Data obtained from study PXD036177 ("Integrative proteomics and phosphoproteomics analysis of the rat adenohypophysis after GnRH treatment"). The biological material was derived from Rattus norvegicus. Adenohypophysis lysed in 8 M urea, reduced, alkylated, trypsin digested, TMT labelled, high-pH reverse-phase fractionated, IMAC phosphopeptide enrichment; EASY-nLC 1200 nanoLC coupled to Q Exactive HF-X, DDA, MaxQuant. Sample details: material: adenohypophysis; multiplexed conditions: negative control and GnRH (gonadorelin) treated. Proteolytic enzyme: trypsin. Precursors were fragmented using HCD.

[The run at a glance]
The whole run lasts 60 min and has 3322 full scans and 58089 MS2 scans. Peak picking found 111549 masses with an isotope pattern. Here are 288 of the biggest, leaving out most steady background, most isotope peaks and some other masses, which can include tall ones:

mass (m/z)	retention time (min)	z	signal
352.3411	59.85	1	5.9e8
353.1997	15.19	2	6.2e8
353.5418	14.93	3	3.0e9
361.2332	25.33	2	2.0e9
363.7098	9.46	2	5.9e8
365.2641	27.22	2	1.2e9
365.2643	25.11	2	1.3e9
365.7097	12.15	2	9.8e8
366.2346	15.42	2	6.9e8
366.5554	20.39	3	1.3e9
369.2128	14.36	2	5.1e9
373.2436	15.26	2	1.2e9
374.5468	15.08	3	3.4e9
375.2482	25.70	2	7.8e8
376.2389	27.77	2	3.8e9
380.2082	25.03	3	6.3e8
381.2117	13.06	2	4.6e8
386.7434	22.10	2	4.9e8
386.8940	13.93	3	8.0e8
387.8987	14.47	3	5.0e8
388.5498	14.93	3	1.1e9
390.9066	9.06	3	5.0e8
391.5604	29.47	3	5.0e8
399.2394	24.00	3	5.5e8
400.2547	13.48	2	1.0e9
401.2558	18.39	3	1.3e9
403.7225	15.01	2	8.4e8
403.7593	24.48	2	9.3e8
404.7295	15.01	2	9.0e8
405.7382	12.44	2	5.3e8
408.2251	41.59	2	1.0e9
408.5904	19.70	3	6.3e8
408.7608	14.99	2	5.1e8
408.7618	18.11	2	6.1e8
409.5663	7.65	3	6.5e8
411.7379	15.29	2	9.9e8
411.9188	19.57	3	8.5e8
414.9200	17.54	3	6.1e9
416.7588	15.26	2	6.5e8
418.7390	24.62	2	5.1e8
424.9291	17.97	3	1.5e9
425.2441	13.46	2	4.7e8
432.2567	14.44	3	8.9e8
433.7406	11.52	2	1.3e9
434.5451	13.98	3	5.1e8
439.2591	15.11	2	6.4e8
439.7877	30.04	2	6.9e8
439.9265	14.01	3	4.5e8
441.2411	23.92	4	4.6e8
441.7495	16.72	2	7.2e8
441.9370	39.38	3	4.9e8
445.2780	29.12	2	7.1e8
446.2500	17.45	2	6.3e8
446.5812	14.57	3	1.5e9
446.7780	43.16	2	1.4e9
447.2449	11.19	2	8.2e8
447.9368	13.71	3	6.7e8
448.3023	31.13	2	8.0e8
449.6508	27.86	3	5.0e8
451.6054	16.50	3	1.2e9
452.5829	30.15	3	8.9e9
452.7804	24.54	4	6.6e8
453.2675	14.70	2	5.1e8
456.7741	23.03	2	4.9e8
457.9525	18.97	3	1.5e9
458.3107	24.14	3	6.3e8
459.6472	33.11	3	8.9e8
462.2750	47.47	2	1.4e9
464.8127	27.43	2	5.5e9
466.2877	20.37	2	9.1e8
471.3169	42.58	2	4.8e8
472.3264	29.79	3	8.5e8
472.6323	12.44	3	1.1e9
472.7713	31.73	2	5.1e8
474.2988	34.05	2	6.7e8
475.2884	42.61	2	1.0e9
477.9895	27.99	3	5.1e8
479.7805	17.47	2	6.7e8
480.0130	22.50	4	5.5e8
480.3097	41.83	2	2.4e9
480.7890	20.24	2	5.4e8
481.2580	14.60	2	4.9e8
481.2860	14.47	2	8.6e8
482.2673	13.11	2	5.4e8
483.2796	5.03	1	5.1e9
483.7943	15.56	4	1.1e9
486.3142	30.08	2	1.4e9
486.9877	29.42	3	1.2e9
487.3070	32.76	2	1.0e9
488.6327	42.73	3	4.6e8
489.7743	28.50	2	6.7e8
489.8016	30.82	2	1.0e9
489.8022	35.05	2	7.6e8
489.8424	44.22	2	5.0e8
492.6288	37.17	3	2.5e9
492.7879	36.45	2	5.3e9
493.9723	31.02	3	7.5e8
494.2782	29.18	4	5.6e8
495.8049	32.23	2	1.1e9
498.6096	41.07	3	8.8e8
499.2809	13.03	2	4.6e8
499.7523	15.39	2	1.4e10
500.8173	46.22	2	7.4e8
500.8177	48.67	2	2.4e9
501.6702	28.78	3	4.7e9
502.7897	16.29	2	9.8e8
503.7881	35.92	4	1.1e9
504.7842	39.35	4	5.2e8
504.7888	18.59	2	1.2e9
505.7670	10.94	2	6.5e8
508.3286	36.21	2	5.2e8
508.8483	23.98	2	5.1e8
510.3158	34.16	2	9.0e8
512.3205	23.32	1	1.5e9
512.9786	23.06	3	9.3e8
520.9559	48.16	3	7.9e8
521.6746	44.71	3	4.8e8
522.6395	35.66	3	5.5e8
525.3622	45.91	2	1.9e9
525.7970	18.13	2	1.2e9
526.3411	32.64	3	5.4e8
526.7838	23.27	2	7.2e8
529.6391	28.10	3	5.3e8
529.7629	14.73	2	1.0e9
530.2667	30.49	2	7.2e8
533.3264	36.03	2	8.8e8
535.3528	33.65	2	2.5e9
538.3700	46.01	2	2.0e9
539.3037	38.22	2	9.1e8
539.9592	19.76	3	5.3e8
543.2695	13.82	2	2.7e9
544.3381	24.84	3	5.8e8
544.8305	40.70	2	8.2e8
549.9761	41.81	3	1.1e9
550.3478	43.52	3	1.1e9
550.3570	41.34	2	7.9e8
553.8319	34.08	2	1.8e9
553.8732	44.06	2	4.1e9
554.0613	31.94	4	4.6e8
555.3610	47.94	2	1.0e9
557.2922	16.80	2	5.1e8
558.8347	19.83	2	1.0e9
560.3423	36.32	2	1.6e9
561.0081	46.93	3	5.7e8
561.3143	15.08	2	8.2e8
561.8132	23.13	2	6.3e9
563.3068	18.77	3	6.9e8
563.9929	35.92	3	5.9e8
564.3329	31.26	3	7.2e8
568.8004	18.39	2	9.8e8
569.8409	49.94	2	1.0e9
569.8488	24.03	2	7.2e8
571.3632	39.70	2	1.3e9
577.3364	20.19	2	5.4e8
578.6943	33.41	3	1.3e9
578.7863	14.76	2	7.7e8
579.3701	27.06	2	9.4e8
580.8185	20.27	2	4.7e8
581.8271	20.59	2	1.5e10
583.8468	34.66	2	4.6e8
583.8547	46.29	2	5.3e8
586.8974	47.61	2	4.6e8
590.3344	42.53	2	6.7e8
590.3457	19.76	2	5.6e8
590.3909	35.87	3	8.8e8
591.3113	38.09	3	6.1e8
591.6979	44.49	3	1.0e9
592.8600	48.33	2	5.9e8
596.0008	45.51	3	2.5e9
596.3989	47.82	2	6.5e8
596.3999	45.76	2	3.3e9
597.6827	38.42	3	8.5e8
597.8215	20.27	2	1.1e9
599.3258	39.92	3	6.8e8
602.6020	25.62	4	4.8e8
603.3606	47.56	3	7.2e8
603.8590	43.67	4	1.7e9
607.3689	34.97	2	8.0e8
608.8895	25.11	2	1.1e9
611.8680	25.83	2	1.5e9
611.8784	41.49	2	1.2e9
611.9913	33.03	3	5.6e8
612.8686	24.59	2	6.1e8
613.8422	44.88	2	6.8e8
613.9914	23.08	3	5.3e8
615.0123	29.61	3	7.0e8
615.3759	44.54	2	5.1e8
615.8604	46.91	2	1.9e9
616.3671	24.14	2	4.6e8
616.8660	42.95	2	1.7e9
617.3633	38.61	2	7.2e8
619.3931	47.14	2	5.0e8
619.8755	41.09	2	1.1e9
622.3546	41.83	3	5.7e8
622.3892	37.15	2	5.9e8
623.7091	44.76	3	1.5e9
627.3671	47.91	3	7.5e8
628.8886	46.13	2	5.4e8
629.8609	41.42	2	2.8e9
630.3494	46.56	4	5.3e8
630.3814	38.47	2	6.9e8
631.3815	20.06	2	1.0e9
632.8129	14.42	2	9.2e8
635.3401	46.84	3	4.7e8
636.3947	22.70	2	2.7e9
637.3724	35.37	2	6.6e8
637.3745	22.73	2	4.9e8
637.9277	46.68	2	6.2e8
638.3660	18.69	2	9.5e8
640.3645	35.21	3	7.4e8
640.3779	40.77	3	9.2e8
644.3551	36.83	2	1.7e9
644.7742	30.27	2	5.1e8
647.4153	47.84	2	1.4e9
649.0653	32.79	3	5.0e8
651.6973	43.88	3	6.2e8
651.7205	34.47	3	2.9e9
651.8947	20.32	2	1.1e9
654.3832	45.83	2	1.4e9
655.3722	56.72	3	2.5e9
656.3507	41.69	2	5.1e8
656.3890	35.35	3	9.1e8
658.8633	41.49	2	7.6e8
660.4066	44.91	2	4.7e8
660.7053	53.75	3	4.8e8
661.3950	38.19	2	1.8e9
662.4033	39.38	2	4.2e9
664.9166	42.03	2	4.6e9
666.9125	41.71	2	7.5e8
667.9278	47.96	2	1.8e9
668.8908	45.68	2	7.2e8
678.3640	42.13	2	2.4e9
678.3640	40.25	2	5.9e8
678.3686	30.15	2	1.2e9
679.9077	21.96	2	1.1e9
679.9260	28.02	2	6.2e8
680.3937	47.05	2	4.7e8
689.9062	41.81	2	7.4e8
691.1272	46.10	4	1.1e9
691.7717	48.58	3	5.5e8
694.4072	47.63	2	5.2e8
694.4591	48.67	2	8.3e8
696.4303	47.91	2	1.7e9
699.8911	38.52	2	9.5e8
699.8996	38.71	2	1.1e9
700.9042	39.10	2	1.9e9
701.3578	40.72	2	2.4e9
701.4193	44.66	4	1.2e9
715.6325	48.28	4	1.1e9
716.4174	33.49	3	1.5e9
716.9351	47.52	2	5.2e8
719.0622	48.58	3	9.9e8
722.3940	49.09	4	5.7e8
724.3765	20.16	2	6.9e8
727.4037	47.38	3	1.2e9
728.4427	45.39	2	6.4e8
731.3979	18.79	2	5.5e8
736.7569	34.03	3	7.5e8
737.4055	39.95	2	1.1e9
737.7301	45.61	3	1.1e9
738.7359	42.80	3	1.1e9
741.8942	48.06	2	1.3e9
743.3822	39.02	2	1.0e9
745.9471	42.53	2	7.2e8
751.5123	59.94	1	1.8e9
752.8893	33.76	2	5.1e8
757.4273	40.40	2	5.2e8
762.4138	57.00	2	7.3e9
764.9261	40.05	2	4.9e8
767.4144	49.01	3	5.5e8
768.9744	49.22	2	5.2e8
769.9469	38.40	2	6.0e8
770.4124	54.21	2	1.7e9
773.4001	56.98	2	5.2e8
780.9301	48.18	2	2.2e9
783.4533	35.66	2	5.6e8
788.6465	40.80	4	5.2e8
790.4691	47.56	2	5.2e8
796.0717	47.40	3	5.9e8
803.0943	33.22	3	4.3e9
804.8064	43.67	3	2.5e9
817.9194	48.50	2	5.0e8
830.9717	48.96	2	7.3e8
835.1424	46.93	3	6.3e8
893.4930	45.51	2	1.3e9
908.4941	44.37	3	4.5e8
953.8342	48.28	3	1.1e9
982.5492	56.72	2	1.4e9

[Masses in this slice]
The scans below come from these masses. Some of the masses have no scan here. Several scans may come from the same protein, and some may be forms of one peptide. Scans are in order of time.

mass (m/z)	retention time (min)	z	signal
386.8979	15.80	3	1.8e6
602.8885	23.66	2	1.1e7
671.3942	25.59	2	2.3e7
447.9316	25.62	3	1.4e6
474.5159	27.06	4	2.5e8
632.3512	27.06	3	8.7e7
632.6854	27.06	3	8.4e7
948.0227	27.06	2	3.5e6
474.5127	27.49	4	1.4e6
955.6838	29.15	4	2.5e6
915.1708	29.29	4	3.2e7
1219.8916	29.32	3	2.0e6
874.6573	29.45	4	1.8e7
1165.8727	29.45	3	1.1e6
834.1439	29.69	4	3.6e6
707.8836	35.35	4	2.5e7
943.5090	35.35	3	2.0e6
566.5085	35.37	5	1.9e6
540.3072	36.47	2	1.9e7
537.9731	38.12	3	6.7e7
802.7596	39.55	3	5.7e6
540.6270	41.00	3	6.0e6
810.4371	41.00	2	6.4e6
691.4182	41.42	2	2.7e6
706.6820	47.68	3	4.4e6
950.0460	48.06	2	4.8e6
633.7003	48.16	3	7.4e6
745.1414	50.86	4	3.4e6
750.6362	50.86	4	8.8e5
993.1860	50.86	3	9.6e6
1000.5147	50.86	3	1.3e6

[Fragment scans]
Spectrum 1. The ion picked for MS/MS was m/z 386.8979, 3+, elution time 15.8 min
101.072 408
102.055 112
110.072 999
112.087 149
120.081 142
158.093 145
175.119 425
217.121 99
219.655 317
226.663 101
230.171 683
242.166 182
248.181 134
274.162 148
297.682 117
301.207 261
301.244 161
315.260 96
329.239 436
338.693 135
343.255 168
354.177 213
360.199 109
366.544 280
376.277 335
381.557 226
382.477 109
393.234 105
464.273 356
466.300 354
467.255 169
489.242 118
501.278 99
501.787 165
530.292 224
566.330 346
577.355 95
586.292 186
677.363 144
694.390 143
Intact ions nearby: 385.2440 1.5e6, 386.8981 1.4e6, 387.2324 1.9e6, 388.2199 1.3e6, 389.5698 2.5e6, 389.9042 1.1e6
Proposed peptides:
1. [TMT6plex]-LRDEQLR (confidence 50%)
Source protein: threonine--tRNA ligase (Tars3, A0A8I6AAW1), if the peptide is right
Peak assignments: 101.072 is immonium Q | 102.055 is immonium E | 112.087 is immonium R-NH3 | 158.093 is y1-NH3 | 175.119 is y1 | 230.171 is whole tag | 315.260 is a1 | 343.255 is b1

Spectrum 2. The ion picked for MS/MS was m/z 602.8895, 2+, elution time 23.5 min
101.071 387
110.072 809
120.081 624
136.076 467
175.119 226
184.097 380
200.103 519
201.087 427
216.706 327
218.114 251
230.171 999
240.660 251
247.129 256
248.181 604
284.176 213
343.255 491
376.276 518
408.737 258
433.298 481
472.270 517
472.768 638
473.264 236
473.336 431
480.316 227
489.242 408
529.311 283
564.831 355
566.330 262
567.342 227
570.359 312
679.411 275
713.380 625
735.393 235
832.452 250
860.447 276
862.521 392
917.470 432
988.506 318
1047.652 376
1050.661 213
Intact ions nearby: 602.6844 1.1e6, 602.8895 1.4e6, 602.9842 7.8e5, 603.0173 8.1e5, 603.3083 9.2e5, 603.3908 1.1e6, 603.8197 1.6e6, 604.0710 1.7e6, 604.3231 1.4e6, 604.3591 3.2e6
Proposed peptides: no confident match

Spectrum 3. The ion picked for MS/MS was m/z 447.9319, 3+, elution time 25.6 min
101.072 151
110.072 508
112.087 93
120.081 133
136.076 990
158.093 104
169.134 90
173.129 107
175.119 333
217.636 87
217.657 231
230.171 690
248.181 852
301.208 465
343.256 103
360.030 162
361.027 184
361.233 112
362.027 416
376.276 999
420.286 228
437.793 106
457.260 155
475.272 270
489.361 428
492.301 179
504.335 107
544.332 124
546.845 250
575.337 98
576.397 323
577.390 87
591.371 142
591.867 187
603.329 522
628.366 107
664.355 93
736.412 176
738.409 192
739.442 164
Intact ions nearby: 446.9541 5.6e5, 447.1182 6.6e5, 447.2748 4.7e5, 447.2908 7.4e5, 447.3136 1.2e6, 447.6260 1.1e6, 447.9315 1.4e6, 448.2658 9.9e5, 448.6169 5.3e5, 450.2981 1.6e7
Proposed peptides:
1. [TMT6plex]-SGTQYSLK[TMT6plex] (confidence 99%)
Source protein: LOC500183 protein (LOC500183, Q4KM66)
Peak assignments: 101.072 is immonium Q | 136.076 is immonium Y | 230.171 is whole tag | 376.276 is y1 | 457.260 is b3-H2O | 475.272 is b3 | 489.361 is y2 | 575.337 is a4 | 576.397 is y3 | 603.329 is b4

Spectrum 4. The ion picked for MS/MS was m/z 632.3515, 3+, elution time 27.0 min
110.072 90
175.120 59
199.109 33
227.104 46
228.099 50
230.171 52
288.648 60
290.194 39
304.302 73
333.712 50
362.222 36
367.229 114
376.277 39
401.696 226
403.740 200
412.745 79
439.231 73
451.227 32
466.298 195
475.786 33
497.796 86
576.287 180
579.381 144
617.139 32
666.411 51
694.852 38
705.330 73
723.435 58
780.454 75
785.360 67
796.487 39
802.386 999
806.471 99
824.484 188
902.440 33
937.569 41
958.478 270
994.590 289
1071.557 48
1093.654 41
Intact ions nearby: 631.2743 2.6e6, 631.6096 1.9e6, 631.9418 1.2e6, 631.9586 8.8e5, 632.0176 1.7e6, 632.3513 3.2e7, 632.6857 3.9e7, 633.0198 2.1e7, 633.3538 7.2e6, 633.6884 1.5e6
Proposed peptides:
1. [TMT6plex]-HVLSGTLGVPEHTYR (confidence 99%)
Source protein: Thy-1 membrane glycoprotein (Thy1, P01830)
Peak assignments: 110.072 is immonium H | 175.120 is y1 | 199.109 is internal PE-CO | 227.104 is internal PE | 230.171 is whole tag | 288.648 is y4++ | 290.194 is b3++ | 333.712 is b4++ | 362.222 is b5++ | 367.229 is b1 | 401.696 is y6++ | 403.740 is b6-H2O++ | 412.745 is b6++ | 439.231 is y3 | 451.227 is y7++ | 466.298 is b2 | 497.796 is b8++ | 576.287 is y4 | 579.381 is b3 | 666.411 is b4 | 705.330 is y5 | 723.435 is b5 | 785.360 is y6-NH3 | 796.487 is a6 | 802.386 is y6 | 806.471 is b6-H2O | 824.484 is b6 | 937.569 is b7 | 958.478 is y8 | 994.590 is b8 | 1071.557 is y9 | 1093.654 is b9

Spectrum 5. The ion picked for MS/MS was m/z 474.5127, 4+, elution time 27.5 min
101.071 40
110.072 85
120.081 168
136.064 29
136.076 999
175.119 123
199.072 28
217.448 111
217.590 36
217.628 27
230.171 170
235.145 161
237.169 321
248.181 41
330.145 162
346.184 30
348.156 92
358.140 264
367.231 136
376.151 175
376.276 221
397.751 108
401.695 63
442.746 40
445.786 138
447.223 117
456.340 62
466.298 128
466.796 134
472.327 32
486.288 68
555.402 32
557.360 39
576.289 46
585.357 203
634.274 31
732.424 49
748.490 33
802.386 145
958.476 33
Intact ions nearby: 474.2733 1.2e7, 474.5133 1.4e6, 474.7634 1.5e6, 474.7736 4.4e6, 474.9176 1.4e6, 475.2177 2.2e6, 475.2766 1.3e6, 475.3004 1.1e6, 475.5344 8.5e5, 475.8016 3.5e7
The same neutral mass as scan 4, in a different charge state and at about the same time. The peaks in common include scan 4's b1, b2, y1, y4, y6, y6++ and y8.
Proposed peptides:
1. [TMT6plex]-HVLSGTLGVPEHTYR (confidence 90%)
Source protein: Thy-1 membrane glycoprotein (Thy1, P01830)
Peak assignments: 110.072 is immonium H | 136.076 is immonium Y | 175.119 is y1 | 230.171 is whole tag | 367.231 is b1 | 401.695 is y6++ | 466.298 is b2 | 576.289 is y4 | 802.386 is y6 | 958.476 is y8

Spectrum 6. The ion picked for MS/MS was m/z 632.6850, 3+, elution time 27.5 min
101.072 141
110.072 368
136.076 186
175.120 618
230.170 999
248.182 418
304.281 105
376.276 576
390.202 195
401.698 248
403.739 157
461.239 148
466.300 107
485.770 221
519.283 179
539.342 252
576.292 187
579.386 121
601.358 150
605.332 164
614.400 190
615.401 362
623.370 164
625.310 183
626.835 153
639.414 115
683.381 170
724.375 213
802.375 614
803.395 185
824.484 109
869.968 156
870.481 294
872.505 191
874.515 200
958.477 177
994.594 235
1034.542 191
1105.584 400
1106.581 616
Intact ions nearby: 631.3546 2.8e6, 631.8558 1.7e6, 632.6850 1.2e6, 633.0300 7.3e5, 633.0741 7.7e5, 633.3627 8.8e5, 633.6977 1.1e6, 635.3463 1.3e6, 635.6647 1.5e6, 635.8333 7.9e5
Proposed peptides:
1. [TMT6plex]-HVLSGTLGVPEHTYR via the M+1 peak (confidence 99%)
Source protein: Thy-1 membrane glycoprotein (Thy1, P01830)
Peak assignments: 110.072 is immonium H | 136.076 is immonium Y | 175.120 is y1 | 230.170 is whole tag | 401.698 is y6++ | 403.739 is b6-H2O++ | 466.300 is b2 | 576.292 is y4 | 579.386 is b3 | 824.484 is b6 | 958.477 is y8 | 994.594 is b8

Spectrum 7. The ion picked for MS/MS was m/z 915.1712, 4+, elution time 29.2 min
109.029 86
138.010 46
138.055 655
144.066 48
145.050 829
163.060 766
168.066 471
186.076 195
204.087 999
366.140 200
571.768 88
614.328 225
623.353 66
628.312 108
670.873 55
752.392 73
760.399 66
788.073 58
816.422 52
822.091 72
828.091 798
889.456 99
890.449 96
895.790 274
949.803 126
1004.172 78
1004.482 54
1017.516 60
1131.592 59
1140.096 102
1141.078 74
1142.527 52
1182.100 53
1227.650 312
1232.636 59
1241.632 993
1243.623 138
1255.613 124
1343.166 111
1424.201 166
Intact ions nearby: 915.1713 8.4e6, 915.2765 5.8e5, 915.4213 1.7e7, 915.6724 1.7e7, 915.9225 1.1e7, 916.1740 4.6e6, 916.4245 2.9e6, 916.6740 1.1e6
Proposed peptides:
1. [TMT6plex]-HEN[Glycan:HexNAc2Hex6]NTNLPIQHEFSLTR (confidence 90%)
Source protein: Thy-1 membrane glycoprotein (Thy1, P01830)
Peak assignments: 138.055 is oxonium HexNAc fragment | 144.066 is oxonium HexNAc fragment | 168.066 is oxonium HexNAc-2H2O | 186.076 is oxonium HexNAc-H2O | 204.087 is oxonium HexNAc | 366.140 is oxonium HexHexNAc | 614.328 is y10++ | 623.353 is y5 | 670.873 is y11++ | 752.392 is y6 | 760.399 is Y0+++ | 828.091 is Y1+++ | 889.456 is y7 | 895.790 is Y2+++ | 949.803 is Y3+++ | 1017.516 is y8 | 1140.096 is Y0++ | 1227.650 is y10 | 1241.632 is Y1++ | 1343.166 is Y2++ | 1424.201 is Y3++

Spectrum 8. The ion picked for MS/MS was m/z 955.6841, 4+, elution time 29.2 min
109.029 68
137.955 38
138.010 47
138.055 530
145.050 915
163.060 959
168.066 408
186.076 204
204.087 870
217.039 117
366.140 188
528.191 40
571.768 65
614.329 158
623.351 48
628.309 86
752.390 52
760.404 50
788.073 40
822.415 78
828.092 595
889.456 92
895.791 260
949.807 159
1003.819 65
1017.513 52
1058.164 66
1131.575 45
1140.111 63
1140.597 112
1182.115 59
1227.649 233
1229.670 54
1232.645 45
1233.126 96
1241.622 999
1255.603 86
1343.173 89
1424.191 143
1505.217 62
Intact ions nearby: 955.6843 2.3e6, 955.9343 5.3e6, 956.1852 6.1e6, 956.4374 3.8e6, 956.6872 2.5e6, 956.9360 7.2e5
Proposed peptides:
1. [TMT6plex]-HEN[Glycan:HexNAc2Hex7]NTNLPIQHEFSLTR (confidence 90%)
Source protein: Thy-1 membrane glycoprotein (Thy1, P01830)
Peak assignments: 138.055 is oxonium HexNAc fragment | 168.066 is oxonium HexNAc-2H2O | 186.076 is oxonium HexNAc-H2O | 204.087 is oxonium HexNAc | 366.140 is oxonium HexHexNAc | 528.191 is oxonium Hex2HexNAc | 614.329 is y10++ | 623.351 is y5 | 752.390 is y6 | 760.404 is Y0+++ | 828.092 is Y1+++ | 889.456 is y7 | 895.791 is Y2+++ | 949.807 is Y3+++ | 1003.819 is Y4+++ | 1017.513 is y8 | 1131.575 is b8-H2O | 1227.649 is y10 | 1241.622 is Y1++ | 1343.173 is Y2++ | 1424.191 is Y3++ | 1505.217 is Y4++

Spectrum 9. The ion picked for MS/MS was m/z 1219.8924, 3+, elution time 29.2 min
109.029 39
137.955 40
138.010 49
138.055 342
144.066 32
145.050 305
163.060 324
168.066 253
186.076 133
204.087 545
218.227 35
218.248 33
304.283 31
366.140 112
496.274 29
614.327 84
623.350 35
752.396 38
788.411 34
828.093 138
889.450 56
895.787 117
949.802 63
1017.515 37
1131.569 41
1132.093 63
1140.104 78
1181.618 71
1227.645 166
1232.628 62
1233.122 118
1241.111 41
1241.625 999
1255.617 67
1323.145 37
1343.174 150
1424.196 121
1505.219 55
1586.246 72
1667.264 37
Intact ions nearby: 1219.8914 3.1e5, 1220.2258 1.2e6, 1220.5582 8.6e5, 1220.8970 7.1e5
Proposed peptides:
1. [TMT6plex]-HEN[Glycan:HexNAc2Hex6]NTNLPIQHEFSLTR (confidence 90%)
Source protein: Thy-1 membrane glycoprotein (Thy1, P01830)
Peak assignments: 138.055 is oxonium HexNAc fragment | 144.066 is oxonium HexNAc fragment | 168.066 is oxonium HexNAc-2H2O | 186.076 is oxonium HexNAc-H2O | 204.087 is oxonium HexNAc | 366.140 is oxonium HexHexNAc | 496.274 is b2 | 614.327 is y10++ | 623.350 is y5 | 752.396 is y6 | 828.093 is Y1+++ | 889.450 is y7 | 895.787 is Y2+++ | 949.802 is Y3+++ | 1017.515 is y8 | 1131.569 is b8-H2O | 1140.104 is Y0++ | 1227.645 is y10 | 1241.625 is Y1++ | 1343.174 is Y2++ | 1424.196 is Y3++ | 1505.219 is Y4++ | 1586.246 is Y5++

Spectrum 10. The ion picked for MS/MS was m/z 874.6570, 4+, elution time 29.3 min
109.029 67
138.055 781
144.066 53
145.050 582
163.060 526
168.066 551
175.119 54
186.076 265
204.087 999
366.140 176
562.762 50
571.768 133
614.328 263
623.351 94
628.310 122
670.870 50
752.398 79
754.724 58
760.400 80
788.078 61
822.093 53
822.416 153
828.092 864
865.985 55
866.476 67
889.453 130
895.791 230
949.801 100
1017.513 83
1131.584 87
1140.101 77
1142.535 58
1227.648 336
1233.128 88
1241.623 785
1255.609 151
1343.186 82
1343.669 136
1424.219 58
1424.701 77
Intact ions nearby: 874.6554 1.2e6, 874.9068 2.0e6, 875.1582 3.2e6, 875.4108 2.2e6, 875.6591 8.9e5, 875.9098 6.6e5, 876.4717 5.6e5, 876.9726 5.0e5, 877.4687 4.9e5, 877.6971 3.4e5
Proposed peptides:
1. [TMT6plex]-HEN[Glycan:HexNAc2Hex5]NTNLPIQHEFSLTR (confidence 90%)
Source protein: Thy-1 membrane glycoprotein (Thy1, P01830)
Peak assignments: 138.055 is oxonium HexNAc fragment | 144.066 is oxonium HexNAc fragment | 168.066 is oxonium HexNAc-2H2O | 175.119 is y1 | 186.076 is oxonium HexNAc-H2O | 204.087 is oxonium HexNAc | 366.140 is oxonium HexHexNAc | 614.328 is y10++ | 623.351 is y5 | 670.870 is y11++ | 752.398 is y6 | 760.400 is Y0+++ | 828.092 is Y1+++ | 889.453 is y7 | 895.791 is Y2+++ | 949.801 is Y3+++ | 1017.513 is y8 | 1131.584 is b8-H2O | 1140.101 is Y0++ | 1227.648 is y10 | 1241.623 is Y1++

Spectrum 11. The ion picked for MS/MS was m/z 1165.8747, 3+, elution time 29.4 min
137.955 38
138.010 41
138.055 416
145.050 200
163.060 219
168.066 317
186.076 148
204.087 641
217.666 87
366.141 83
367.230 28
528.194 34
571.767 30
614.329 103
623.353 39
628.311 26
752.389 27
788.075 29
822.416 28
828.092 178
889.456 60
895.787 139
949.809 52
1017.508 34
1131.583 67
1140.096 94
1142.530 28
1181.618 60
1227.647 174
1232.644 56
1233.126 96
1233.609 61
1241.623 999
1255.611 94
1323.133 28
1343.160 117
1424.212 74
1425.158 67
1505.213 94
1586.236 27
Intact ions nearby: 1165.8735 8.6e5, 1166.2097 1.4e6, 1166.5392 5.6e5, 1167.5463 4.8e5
Proposed peptides:
1. [TMT6plex]-HEN[Glycan:HexNAc2Hex5]NTNLPIQHEFSLTR (confidence 90%)
Source protein: Thy-1 membrane glycoprotein (Thy1, P01830)
Peak assignments: 138.055 is oxonium HexNAc fragment | 168.066 is oxonium HexNAc-2H2O | 186.076 is oxonium HexNAc-H2O | 204.087 is oxonium HexNAc | 366.141 is oxonium HexHexNAc | 367.230 is b1 | 528.194 is oxonium Hex2HexNAc | 614.329 is y10++ | 623.353 is y5 | 752.389 is y6 | 828.092 is Y1+++ | 889.456 is y7 | 895.787 is Y2+++ | 949.809 is Y3+++ | 1017.508 is y8 | 1131.583 is b8-H2O | 1140.096 is Y0++ | 1227.647 is y10 | 1241.623 is Y1++ | 1343.160 is Y2++ | 1424.212 is Y3++ | 1505.213 is Y4++ | 1586.236 is Y5++

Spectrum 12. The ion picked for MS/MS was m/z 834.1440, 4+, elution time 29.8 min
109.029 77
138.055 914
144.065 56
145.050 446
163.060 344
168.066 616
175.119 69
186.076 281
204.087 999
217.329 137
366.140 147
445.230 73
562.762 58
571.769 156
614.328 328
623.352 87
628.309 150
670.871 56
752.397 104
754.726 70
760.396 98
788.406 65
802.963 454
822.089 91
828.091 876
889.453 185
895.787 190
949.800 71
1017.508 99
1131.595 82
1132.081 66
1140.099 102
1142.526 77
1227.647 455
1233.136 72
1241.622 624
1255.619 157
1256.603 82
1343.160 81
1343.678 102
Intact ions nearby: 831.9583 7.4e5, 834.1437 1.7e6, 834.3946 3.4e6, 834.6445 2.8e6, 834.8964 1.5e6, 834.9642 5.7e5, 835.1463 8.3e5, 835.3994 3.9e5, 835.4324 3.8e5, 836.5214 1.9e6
Proposed peptides:
1. [TMT6plex]-HEN[Glycan:HexNAc2Hex4]NTNLPIQHEFSLTR (confidence 90%)
Source protein: Thy-1 membrane glycoprotein (Thy1, P01830)
Peak assignments: 138.055 is oxonium HexNAc fragment | 144.065 is oxonium HexNAc fragment | 168.066 is oxonium HexNAc-2H2O | 175.119 is y1 | 186.076 is oxonium HexNAc-H2O | 204.087 is oxonium HexNAc | 366.140 is oxonium HexHexNAc | 445.230 is y7++ | 614.328 is y10++ | 623.352 is y5 | 670.871 is y11++ | 752.397 is y6 | 760.396 is Y0+++ | 828.091 is Y1+++ | 889.453 is y7 | 895.787 is Y2+++ | 949.800 is Y3+++ | 1017.508 is y8 | 1140.099 is Y0++ | 1227.647 is y10 | 1241.622 is Y1++ | 1343.160 is Y2++

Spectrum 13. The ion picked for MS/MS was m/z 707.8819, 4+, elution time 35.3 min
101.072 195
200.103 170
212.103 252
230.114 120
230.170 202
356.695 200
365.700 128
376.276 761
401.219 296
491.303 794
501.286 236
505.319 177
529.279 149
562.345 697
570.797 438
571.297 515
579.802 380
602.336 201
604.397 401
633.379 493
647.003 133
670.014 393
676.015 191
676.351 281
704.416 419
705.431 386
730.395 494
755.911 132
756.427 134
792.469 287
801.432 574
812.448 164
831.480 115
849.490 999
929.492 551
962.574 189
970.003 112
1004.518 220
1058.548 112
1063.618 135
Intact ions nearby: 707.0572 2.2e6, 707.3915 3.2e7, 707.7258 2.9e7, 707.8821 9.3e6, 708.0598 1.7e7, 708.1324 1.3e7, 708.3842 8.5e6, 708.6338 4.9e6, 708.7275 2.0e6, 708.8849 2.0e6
Proposed peptides:
1. [TMT6plex]-EK[TMT6plex]YPYHSFIGEESVAAGEK[TMT6plex] (confidence 99%)
Source protein: a variant or close relative of Inositol monophosphatase 1 (Impa1, P97697)
Peak assignments: 200.103 is internal AAG | 230.170 is whole tag | 376.276 is y1 | 505.319 is y2 | 562.345 is y3 | 633.379 is y4 | 647.003 is b12+++ | 676.015 is b13+++ | 676.351 is b13+++ iso1 | 704.416 is y5 | 755.911 is b8++ | 812.448 is b9++ | 970.003 is b12++ | 1004.518 is b13-H2O++

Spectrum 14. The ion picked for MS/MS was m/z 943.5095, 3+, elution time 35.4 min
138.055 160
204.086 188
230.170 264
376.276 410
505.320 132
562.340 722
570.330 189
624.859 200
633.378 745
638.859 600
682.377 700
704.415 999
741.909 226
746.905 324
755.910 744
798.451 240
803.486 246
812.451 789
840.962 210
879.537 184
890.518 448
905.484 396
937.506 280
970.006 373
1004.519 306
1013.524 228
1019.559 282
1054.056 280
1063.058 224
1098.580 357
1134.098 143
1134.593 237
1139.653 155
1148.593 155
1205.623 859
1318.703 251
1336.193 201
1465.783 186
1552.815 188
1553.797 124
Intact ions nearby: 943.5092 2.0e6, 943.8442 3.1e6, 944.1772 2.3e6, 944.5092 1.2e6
Same neutral mass as scan 13, at another charge and at about the same time. Shared peaks include that scan's b8++, b9++, b12++, y1, y2, y3, y4 and y5.
Proposed peptides:
1. [TMT6plex]-EK[TMT6plex]YPYHSFIGEESVAAGEK[TMT6plex] (confidence 55%)
2. [TMT6plex]-K[TMT6plex]EYPYHSFIGEESVAAGEK[TMT6plex] (confidence 40%)
The order of two neighbouring residues is in doubt.
Source protein: a variant or close relative of Inositol monophosphatase 1 (Impa1, P97697), if the peptide is right
Peak assignments (top candidate): 230.170 is whole tag | 376.276 is y1 | 505.320 is y2 | 562.340 is y3 | 570.330 is b5++ | 633.378 is y4 | 638.859 is b6++ | 682.377 is b7++ | 704.415 is y5 | 746.905 is b8-H2O++ | 755.910 is b8++ | 803.486 is y6 | 812.451 is b9++ | 840.962 is b10++ | 879.537 is b3 | 890.518 is y7 | 905.484 is b11++ | 937.506 is precursor-H2O+++ | 970.006 is b12++ | 1004.519 is b13-H2O++ | 1013.524 is b13++ | 1019.559 is y8 | 1054.056 is b14-H2O++ | 1063.058 is b14++ | 1098.580 is b15++ | 1134.098 is b16++ | 1134.593 is b16++ iso1 | 1139.653 is b5 | 1148.593 is y9 | 1205.623 is y10 | 1318.703 is y11 | 1465.783 is y12 | 1552.815 is y13

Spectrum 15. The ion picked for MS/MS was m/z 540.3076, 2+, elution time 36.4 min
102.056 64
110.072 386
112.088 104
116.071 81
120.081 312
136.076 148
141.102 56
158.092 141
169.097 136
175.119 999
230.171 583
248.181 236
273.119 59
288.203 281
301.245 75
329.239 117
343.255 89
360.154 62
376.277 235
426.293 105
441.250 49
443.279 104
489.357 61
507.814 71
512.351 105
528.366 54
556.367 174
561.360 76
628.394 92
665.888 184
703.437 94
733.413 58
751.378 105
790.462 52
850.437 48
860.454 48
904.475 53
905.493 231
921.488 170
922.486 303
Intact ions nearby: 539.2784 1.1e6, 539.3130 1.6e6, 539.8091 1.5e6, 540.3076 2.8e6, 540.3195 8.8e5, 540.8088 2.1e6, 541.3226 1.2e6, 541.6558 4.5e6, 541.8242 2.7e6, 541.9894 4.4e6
Proposed peptides:
1. [TMT6plex]-VNLFSDR (confidence 99%)
Source protein: Thy-1 membrane glycoprotein (Thy1, P01830)
Peak assignments: 112.088 is immonium R-NH3 | 120.081 is immonium F | 158.092 is y1-NH3 | 175.119 is y1 | 230.171 is whole tag | 273.119 is y2-NH3 | 301.245 is a1 | 329.239 is b1 | 360.154 is y3-NH3 | 443.279 is b2 | 528.366 is a3 | 556.367 is b3 | 703.437 is b4 | 751.378 is y6 | 790.462 is b5 | 905.493 is b6

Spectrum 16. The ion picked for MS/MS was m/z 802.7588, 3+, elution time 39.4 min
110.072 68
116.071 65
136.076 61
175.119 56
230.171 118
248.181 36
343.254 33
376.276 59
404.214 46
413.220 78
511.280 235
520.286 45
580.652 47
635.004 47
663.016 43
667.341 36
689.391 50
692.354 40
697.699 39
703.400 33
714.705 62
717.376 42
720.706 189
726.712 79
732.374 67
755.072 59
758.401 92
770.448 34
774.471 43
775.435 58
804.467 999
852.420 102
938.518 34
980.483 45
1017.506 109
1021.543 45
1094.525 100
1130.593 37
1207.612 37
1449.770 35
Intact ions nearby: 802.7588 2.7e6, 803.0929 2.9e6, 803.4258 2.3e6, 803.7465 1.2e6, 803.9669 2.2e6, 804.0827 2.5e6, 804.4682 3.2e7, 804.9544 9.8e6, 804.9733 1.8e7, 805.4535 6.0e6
Proposed peptides:
1. [TMT6plex]-VSSDNVADLHDK[TMT6plex]YTSSIP (confidence 90%)
Source protein: Proteasome subunit beta type-5 (Psmb5, P28075)
Peak assignments: 110.072 is immonium H | 116.071 is y1 | 136.076 is immonium Y | 230.171 is whole tag | 732.374 is b5 | 1017.506 is b8 | 1130.593 is b9

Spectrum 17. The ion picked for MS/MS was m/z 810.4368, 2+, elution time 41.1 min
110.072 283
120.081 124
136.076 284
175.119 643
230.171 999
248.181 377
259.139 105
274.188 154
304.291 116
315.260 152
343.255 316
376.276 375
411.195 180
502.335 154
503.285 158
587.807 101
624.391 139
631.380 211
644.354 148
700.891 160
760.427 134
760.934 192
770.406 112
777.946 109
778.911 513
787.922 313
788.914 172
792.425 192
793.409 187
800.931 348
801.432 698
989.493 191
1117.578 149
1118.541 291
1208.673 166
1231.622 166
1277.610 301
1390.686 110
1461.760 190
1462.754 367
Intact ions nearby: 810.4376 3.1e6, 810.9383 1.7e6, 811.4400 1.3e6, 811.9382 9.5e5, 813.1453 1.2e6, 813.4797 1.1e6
Proposed peptides:
1. [TMT6plex]-LC[Carbamidomethyl]SQAAEELITR (confidence 99%)
Source protein: Diacylglycerol kinase (Dgkh, D3ZSZ6)
Peak assignments: 175.119 is y1 | 230.171 is whole tag | 259.139 is y2-NH3 | 315.260 is a1 | 343.255 is b1 | 502.335 is y4 | 503.285 is b2 | 631.380 is y5 | 760.427 is y6 | 801.432 is precursor-H2O++ | 989.493 is b7 | 1117.578 is y10 | 1118.541 is b8 | 1231.622 is b9 | 1277.610 is y11

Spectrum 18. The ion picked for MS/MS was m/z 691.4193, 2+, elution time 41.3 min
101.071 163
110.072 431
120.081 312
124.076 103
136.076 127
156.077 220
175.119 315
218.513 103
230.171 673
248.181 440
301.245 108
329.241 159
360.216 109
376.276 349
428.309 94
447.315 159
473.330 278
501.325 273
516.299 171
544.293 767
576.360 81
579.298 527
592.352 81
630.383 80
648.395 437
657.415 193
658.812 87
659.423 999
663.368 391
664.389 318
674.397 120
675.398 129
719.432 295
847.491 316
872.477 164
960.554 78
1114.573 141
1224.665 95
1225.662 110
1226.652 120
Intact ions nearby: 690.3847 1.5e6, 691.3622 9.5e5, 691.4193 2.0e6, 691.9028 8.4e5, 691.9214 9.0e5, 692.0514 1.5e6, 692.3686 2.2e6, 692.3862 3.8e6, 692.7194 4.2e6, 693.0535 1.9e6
Proposed peptides:
1. [TMT6plex]-VVFLGNM[Oxidation]K[TMT6plex] (confidence 90%)
Source protein: Coronin (Coro2b, F1LMV9)
Peak assignments: 120.081 is immonium F | 230.171 is whole tag | 301.245 is a1 | 329.241 is b1 | 376.276 is y1 | 428.309 is b2 | 659.423 is precursor-CH4SO++

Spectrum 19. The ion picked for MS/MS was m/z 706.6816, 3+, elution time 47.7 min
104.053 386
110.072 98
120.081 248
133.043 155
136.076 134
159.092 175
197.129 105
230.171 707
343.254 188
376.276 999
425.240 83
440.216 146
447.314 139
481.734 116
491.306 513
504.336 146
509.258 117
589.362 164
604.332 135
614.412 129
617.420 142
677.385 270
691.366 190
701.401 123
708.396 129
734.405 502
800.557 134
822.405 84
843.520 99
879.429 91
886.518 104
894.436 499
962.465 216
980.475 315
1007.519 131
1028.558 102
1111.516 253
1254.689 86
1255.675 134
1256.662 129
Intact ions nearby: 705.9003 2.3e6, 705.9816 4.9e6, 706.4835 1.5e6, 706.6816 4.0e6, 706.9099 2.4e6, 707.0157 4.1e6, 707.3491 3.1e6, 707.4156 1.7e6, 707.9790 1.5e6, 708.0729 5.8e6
Proposed peptides:
1. [TMT6plex]-GM[Oxidation]GLSMGTMIC[Carbamidomethyl]GWDK[TMT6plex] (confidence 99%)
Source protein: Proteasome subunit beta type-5 (Psmb5, P28075)
Peak assignments: 104.053 is immonium M | 133.043 is immonium C(cam) | 159.092 is immonium W | 230.171 is whole tag | 376.276 is y1 | 491.306 is y2 | 604.332 is b4 | 677.385 is y3 | 691.366 is b5 | 734.405 is y4 | 822.405 is b6 | 879.429 is b7 | 894.436 is y5 | 962.465 is b8-H2O | 980.475 is b8 | 1007.519 is y6 | 1111.516 is b9

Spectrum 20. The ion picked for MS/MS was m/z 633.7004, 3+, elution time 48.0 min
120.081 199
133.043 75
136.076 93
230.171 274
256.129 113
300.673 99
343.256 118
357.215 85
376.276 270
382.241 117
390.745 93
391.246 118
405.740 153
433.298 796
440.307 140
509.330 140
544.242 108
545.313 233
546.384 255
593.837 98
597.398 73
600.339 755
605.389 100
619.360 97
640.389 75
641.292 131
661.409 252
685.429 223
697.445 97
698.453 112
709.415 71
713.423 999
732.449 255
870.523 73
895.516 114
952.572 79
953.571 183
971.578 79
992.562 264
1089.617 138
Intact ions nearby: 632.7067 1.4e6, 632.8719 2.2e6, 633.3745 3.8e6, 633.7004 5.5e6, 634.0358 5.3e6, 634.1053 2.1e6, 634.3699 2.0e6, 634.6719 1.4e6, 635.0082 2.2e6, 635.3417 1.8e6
Proposed peptides:
1. [TMT6plex]-PIC[Carbamidomethyl]IPPPYADLGK[TMT6plex] (confidence 99%)
Source protein: Non-selective voltage-gated ion channel VDAC2 (Vdac2, P81155)
Peak assignments: 133.043 is immonium C(cam) | 136.076 is immonium Y | 230.171 is whole tag | 376.276 is y1 | 433.298 is y2 | 440.307 is b2 | 544.242 is internal PPYAD | 545.313 is y8++ | 546.384 is y3 | 593.837 is y9++ | 600.339 is b3 | 641.292 is internal PPPYAD | 661.409 is y4 | 685.429 is a4 | 713.423 is b4 | 732.449 is y5 | 895.516 is y6 | 992.562 is y7 | 1089.617 is y8

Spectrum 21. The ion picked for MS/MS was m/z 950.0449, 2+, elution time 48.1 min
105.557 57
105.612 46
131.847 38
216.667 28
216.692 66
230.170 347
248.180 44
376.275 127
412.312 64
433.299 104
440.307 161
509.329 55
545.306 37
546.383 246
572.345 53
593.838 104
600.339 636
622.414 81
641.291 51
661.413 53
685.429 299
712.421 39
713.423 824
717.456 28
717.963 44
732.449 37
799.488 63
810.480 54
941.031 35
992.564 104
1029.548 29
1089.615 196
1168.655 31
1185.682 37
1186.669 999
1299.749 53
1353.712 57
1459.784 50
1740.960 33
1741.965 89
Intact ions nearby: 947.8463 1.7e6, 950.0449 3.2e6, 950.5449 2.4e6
The same neutral mass as scan 20, in a different charge state and at about the same time. Shared peaks include scan 20's y1, y2, y3, y4, y5, y7, y8 and y9++.
Proposed peptides:
1. [TMT6plex]-PIC[Carbamidomethyl]IPPPYADLGK[TMT6plex] (confidence 99%)
Source protein: Non-selective voltage-gated ion channel VDAC2 (Vdac2, P81155)
Peak assignments: 230.170 is whole tag | 376.275 is y1 | 412.312 is a2 | 433.299 is y2 | 440.307 is b2 | 546.383 is y3 | 572.345 is a3 | 593.838 is y9++ | 600.339 is b3 | 641.291 is internal PPPYAD | 661.413 is y4 | 685.429 is a4 | 713.423 is b4 | 732.449 is y5 | 810.480 is b5 | 992.564 is y7 | 1089.615 is y8 | 1168.655 is y9-H2O | 1186.669 is y9 | 1299.749 is y10 | 1353.712 is b10 | 1459.784 is y11

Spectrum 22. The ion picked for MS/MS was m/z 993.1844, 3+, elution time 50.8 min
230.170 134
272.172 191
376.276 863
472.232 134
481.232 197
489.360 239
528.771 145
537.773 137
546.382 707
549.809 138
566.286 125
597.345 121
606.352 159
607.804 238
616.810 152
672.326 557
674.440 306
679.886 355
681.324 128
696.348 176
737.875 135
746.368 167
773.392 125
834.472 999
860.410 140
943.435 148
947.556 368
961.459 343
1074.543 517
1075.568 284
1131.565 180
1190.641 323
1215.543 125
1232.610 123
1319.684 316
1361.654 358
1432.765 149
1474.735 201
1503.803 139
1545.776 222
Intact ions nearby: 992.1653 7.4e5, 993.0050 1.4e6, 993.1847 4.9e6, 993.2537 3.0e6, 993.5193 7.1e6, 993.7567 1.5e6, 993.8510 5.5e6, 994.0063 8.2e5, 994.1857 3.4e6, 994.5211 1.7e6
Proposed peptides:
1. [TMT6plex]-WNTDNTLGTEIAIEDQIC[Carbamidomethyl]QGLK[TMT6plex] (confidence 99%)
Source protein: Non-selective voltage-gated ion channel VDAC2 (Vdac2, P81155)
Peak assignments: 230.170 is whole tag | 376.276 is y1 | 489.360 is y2 | 546.382 is y3 | 674.440 is y4 | 746.368 is b4 | 834.472 is y5 | 860.410 is b5 | 947.556 is y6 | 961.459 is b6 | 1074.543 is b7 | 1131.565 is b8 | 1190.641 is y8 | 1232.610 is b9 | 1319.684 is y9 | 1361.654 is b10 | 1432.765 is y10 | 1474.735 is b11 | 1503.803 is y11 | 1545.776 is b12

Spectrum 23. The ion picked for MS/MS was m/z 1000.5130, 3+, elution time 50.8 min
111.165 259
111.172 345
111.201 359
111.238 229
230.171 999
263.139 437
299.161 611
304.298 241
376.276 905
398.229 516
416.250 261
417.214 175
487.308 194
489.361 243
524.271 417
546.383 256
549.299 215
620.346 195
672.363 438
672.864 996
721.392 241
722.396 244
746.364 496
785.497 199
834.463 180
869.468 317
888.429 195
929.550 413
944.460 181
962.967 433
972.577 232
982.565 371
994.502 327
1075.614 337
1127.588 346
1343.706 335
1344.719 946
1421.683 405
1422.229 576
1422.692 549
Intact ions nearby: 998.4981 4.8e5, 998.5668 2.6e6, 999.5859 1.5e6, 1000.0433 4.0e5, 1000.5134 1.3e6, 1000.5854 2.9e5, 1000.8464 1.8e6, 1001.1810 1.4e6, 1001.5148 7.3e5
Proposed peptides:
1. [TMT6plex]-WNTDNTLGTEIAIEDQIC[Carbamidomethyl]QGLK[TMT6plex] with a sodium ion in place of a proton (+21.982 Da); the site is not settled (confidence 40%)
Source protein: Non-selective voltage-gated ion channel VDAC2 (Vdac2, P81155), if the peptide is right
Peak assignments: 230.171 is whole tag | 376.276 is y1 | 416.250 is b1 | 489.361 is y2 | 546.383 is y3 | 746.364 is b4 | 994.502 is precursor-H2O+++ | 1075.614 is y7 | 1127.588 is y18++

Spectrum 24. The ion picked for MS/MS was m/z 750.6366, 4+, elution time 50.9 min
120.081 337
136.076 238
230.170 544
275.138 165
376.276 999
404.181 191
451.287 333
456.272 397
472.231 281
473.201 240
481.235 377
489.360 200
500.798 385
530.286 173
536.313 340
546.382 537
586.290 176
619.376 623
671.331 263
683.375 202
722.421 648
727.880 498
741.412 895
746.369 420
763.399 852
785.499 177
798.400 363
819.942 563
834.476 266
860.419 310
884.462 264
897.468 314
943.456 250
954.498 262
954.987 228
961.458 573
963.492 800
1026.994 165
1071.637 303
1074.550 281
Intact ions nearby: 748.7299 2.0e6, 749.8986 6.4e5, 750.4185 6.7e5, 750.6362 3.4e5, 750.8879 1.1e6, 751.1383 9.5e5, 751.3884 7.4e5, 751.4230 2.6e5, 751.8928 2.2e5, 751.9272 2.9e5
Against scan 22, this peptide measures about 21.99 Da heavier. Shared peaks include scan 22's b4, b5, b6, b7, y1, y2, y3 and y5.
Proposed peptides:
1. [TMT6plex]-WNTDNTLGTEIAIEDQIC[Carbamidomethyl]QGLK[TMT6plex] with a sodium ion in place of a proton (+21.982 Da) (unlocalised) (confidence 90%)
Source protein: Non-selective voltage-gated ion channel VDAC2 (Vdac2, P81155)
Peak assignments: 230.170 is whole tag | 376.276 is y1 | 489.360 is y2 | 530.286 is b2 | 546.382 is y3 | 671.331 is y9++ | 727.880 is y10++ | 746.369 is b4 | 763.399 is y11++ | 819.942 is y12++ | 834.476 is y5 | 860.419 is b5 | 884.462 is y13++ | 943.456 is b6-H2O | 954.498 is y15-H2O++ | 954.987 is y15-NH3++ | 961.458 is b6 | 963.492 is y15++ | 1074.550 is b7

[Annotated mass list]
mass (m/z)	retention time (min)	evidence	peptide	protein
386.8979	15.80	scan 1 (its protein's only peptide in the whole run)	[TMT6plex]-LRDEQLR (uncertain)	Tars3, if the peptide is right (rests on one peptide)
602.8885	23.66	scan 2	not assigned	-
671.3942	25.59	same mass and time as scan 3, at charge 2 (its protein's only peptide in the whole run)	[TMT6plex]-SGTQYSLK[TMT6plex]	LOC500183 protein (Q4KM66) (rests on one peptide)
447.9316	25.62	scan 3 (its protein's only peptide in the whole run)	[TMT6plex]-SGTQYSLK[TMT6plex]	LOC500183 protein (Q4KM66) (rests on one peptide)
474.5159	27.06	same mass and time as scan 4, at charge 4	[TMT6plex]-HVLSGTLGVPEHTYR	Thy1
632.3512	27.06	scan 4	[TMT6plex]-HVLSGTLGVPEHTYR	Thy1
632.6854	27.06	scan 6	[TMT6plex]-HVLSGTLGVPEHTYR via the M+1 peak	Thy1
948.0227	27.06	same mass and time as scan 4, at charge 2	[TMT6plex]-HVLSGTLGVPEHTYR	Thy1
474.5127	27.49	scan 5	[TMT6plex]-HVLSGTLGVPEHTYR	Thy1
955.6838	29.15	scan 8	[TMT6plex]-HEN[Glycan:HexNAc2Hex7]NTNLPIQHEFSLTR	Thy1
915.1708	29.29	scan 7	[TMT6plex]-HEN[Glycan:HexNAc2Hex6]NTNLPIQHEFSLTR	Thy1
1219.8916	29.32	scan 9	[TMT6plex]-HEN[Glycan:HexNAc2Hex6]NTNLPIQHEFSLTR	Thy1
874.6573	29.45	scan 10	[TMT6plex]-HEN[Glycan:HexNAc2Hex5]NTNLPIQHEFSLTR	Thy1
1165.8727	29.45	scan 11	[TMT6plex]-HEN[Glycan:HexNAc2Hex5]NTNLPIQHEFSLTR	Thy1
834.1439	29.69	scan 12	[TMT6plex]-HEN[Glycan:HexNAc2Hex4]NTNLPIQHEFSLTR	Thy1
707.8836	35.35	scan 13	[TMT6plex]-EK[TMT6plex]YPYHSFIGEESVAAGEK[TMT6plex]	a variant or close relative of Impa1
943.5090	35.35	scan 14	[TMT6plex]-EK[TMT6plex]YPYHSFIGEESVAAGEK[TMT6plex] (uncertain)	a variant or close relative of Impa1, if the peptide is right
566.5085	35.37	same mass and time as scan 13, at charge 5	[TMT6plex]-EK[TMT6plex]YPYHSFIGEESVAAGEK[TMT6plex]	a variant or close relative of Impa1
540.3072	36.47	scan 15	[TMT6plex]-VNLFSDR	Thy1
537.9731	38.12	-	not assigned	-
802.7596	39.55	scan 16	[TMT6plex]-VSSDNVADLHDK[TMT6plex]YTSSIP	Psmb5
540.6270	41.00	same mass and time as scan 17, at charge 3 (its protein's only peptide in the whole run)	[TMT6plex]-LC[Carbamidomethyl]SQAAEELITR	Dgkh (rests on one peptide)
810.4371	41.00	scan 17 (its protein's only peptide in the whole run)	[TMT6plex]-LC[Carbamidomethyl]SQAAEELITR	Dgkh (rests on one peptide)
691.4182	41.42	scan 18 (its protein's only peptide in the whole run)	[TMT6plex]-VVFLGNM[Oxidation]K[TMT6plex]	Coro2b (rests on one peptide)
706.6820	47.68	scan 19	[TMT6plex]-GM[Oxidation]GLSMGTMIC[Carbamidomethyl]GWDK[TMT6plex]	Psmb5
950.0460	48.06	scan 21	[TMT6plex]-PIC[Carbamidomethyl]IPPPYADLGK[TMT6plex]	Vdac2
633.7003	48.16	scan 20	[TMT6plex]-PIC[Carbamidomethyl]IPPPYADLGK[TMT6plex]	Vdac2
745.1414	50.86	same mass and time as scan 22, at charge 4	[TMT6plex]-WNTDNTLGTEIAIEDQIC[Carbamidomethyl]QGLK[TMT6plex]	Vdac2
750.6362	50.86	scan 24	[TMT6plex]-WNTDNTLGTEIAIEDQIC[Carbamidomethyl]QGLK[TMT6plex] with a sodium ion in place of a proton (+21.982 Da) (unlocalised)	Vdac2
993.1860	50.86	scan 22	[TMT6plex]-WNTDNTLGTEIAIEDQIC[Carbamidomethyl]QGLK[TMT6plex]	Vdac2
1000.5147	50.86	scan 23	[TMT6plex]-WNTDNTLGTEIAIEDQIC[Carbamidomethyl]QGLK[TMT6plex] + a sodium ion in place of a proton (+21.982 Da) (site open) (only a guess)	Vdac2, if the peptide is right

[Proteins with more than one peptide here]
- Scans 4, 5, 6, 7, 8, 9, 10, 11, 12 and 15: 3 peptides of Thy-1 membrane glycoprotein (Thy1, P01830). These scans cover residues 40-56, 61-75 and 78-84 of its 161 residues.
- Scans 16 and 19: 2 peptides of Proteasome subunit beta type-5 (Psmb5, P28075). These scans cover residues 151-165 and 246-263 of its 263 residues.
- Scans 20, 21, 22 and 24: 2 peptides of Non-selective voltage-gated ion channel VDAC2 (Vdac2, P81155). These scans cover residues 12-24 and 87-108 of its 295 residues. Scan 23 may belong here too.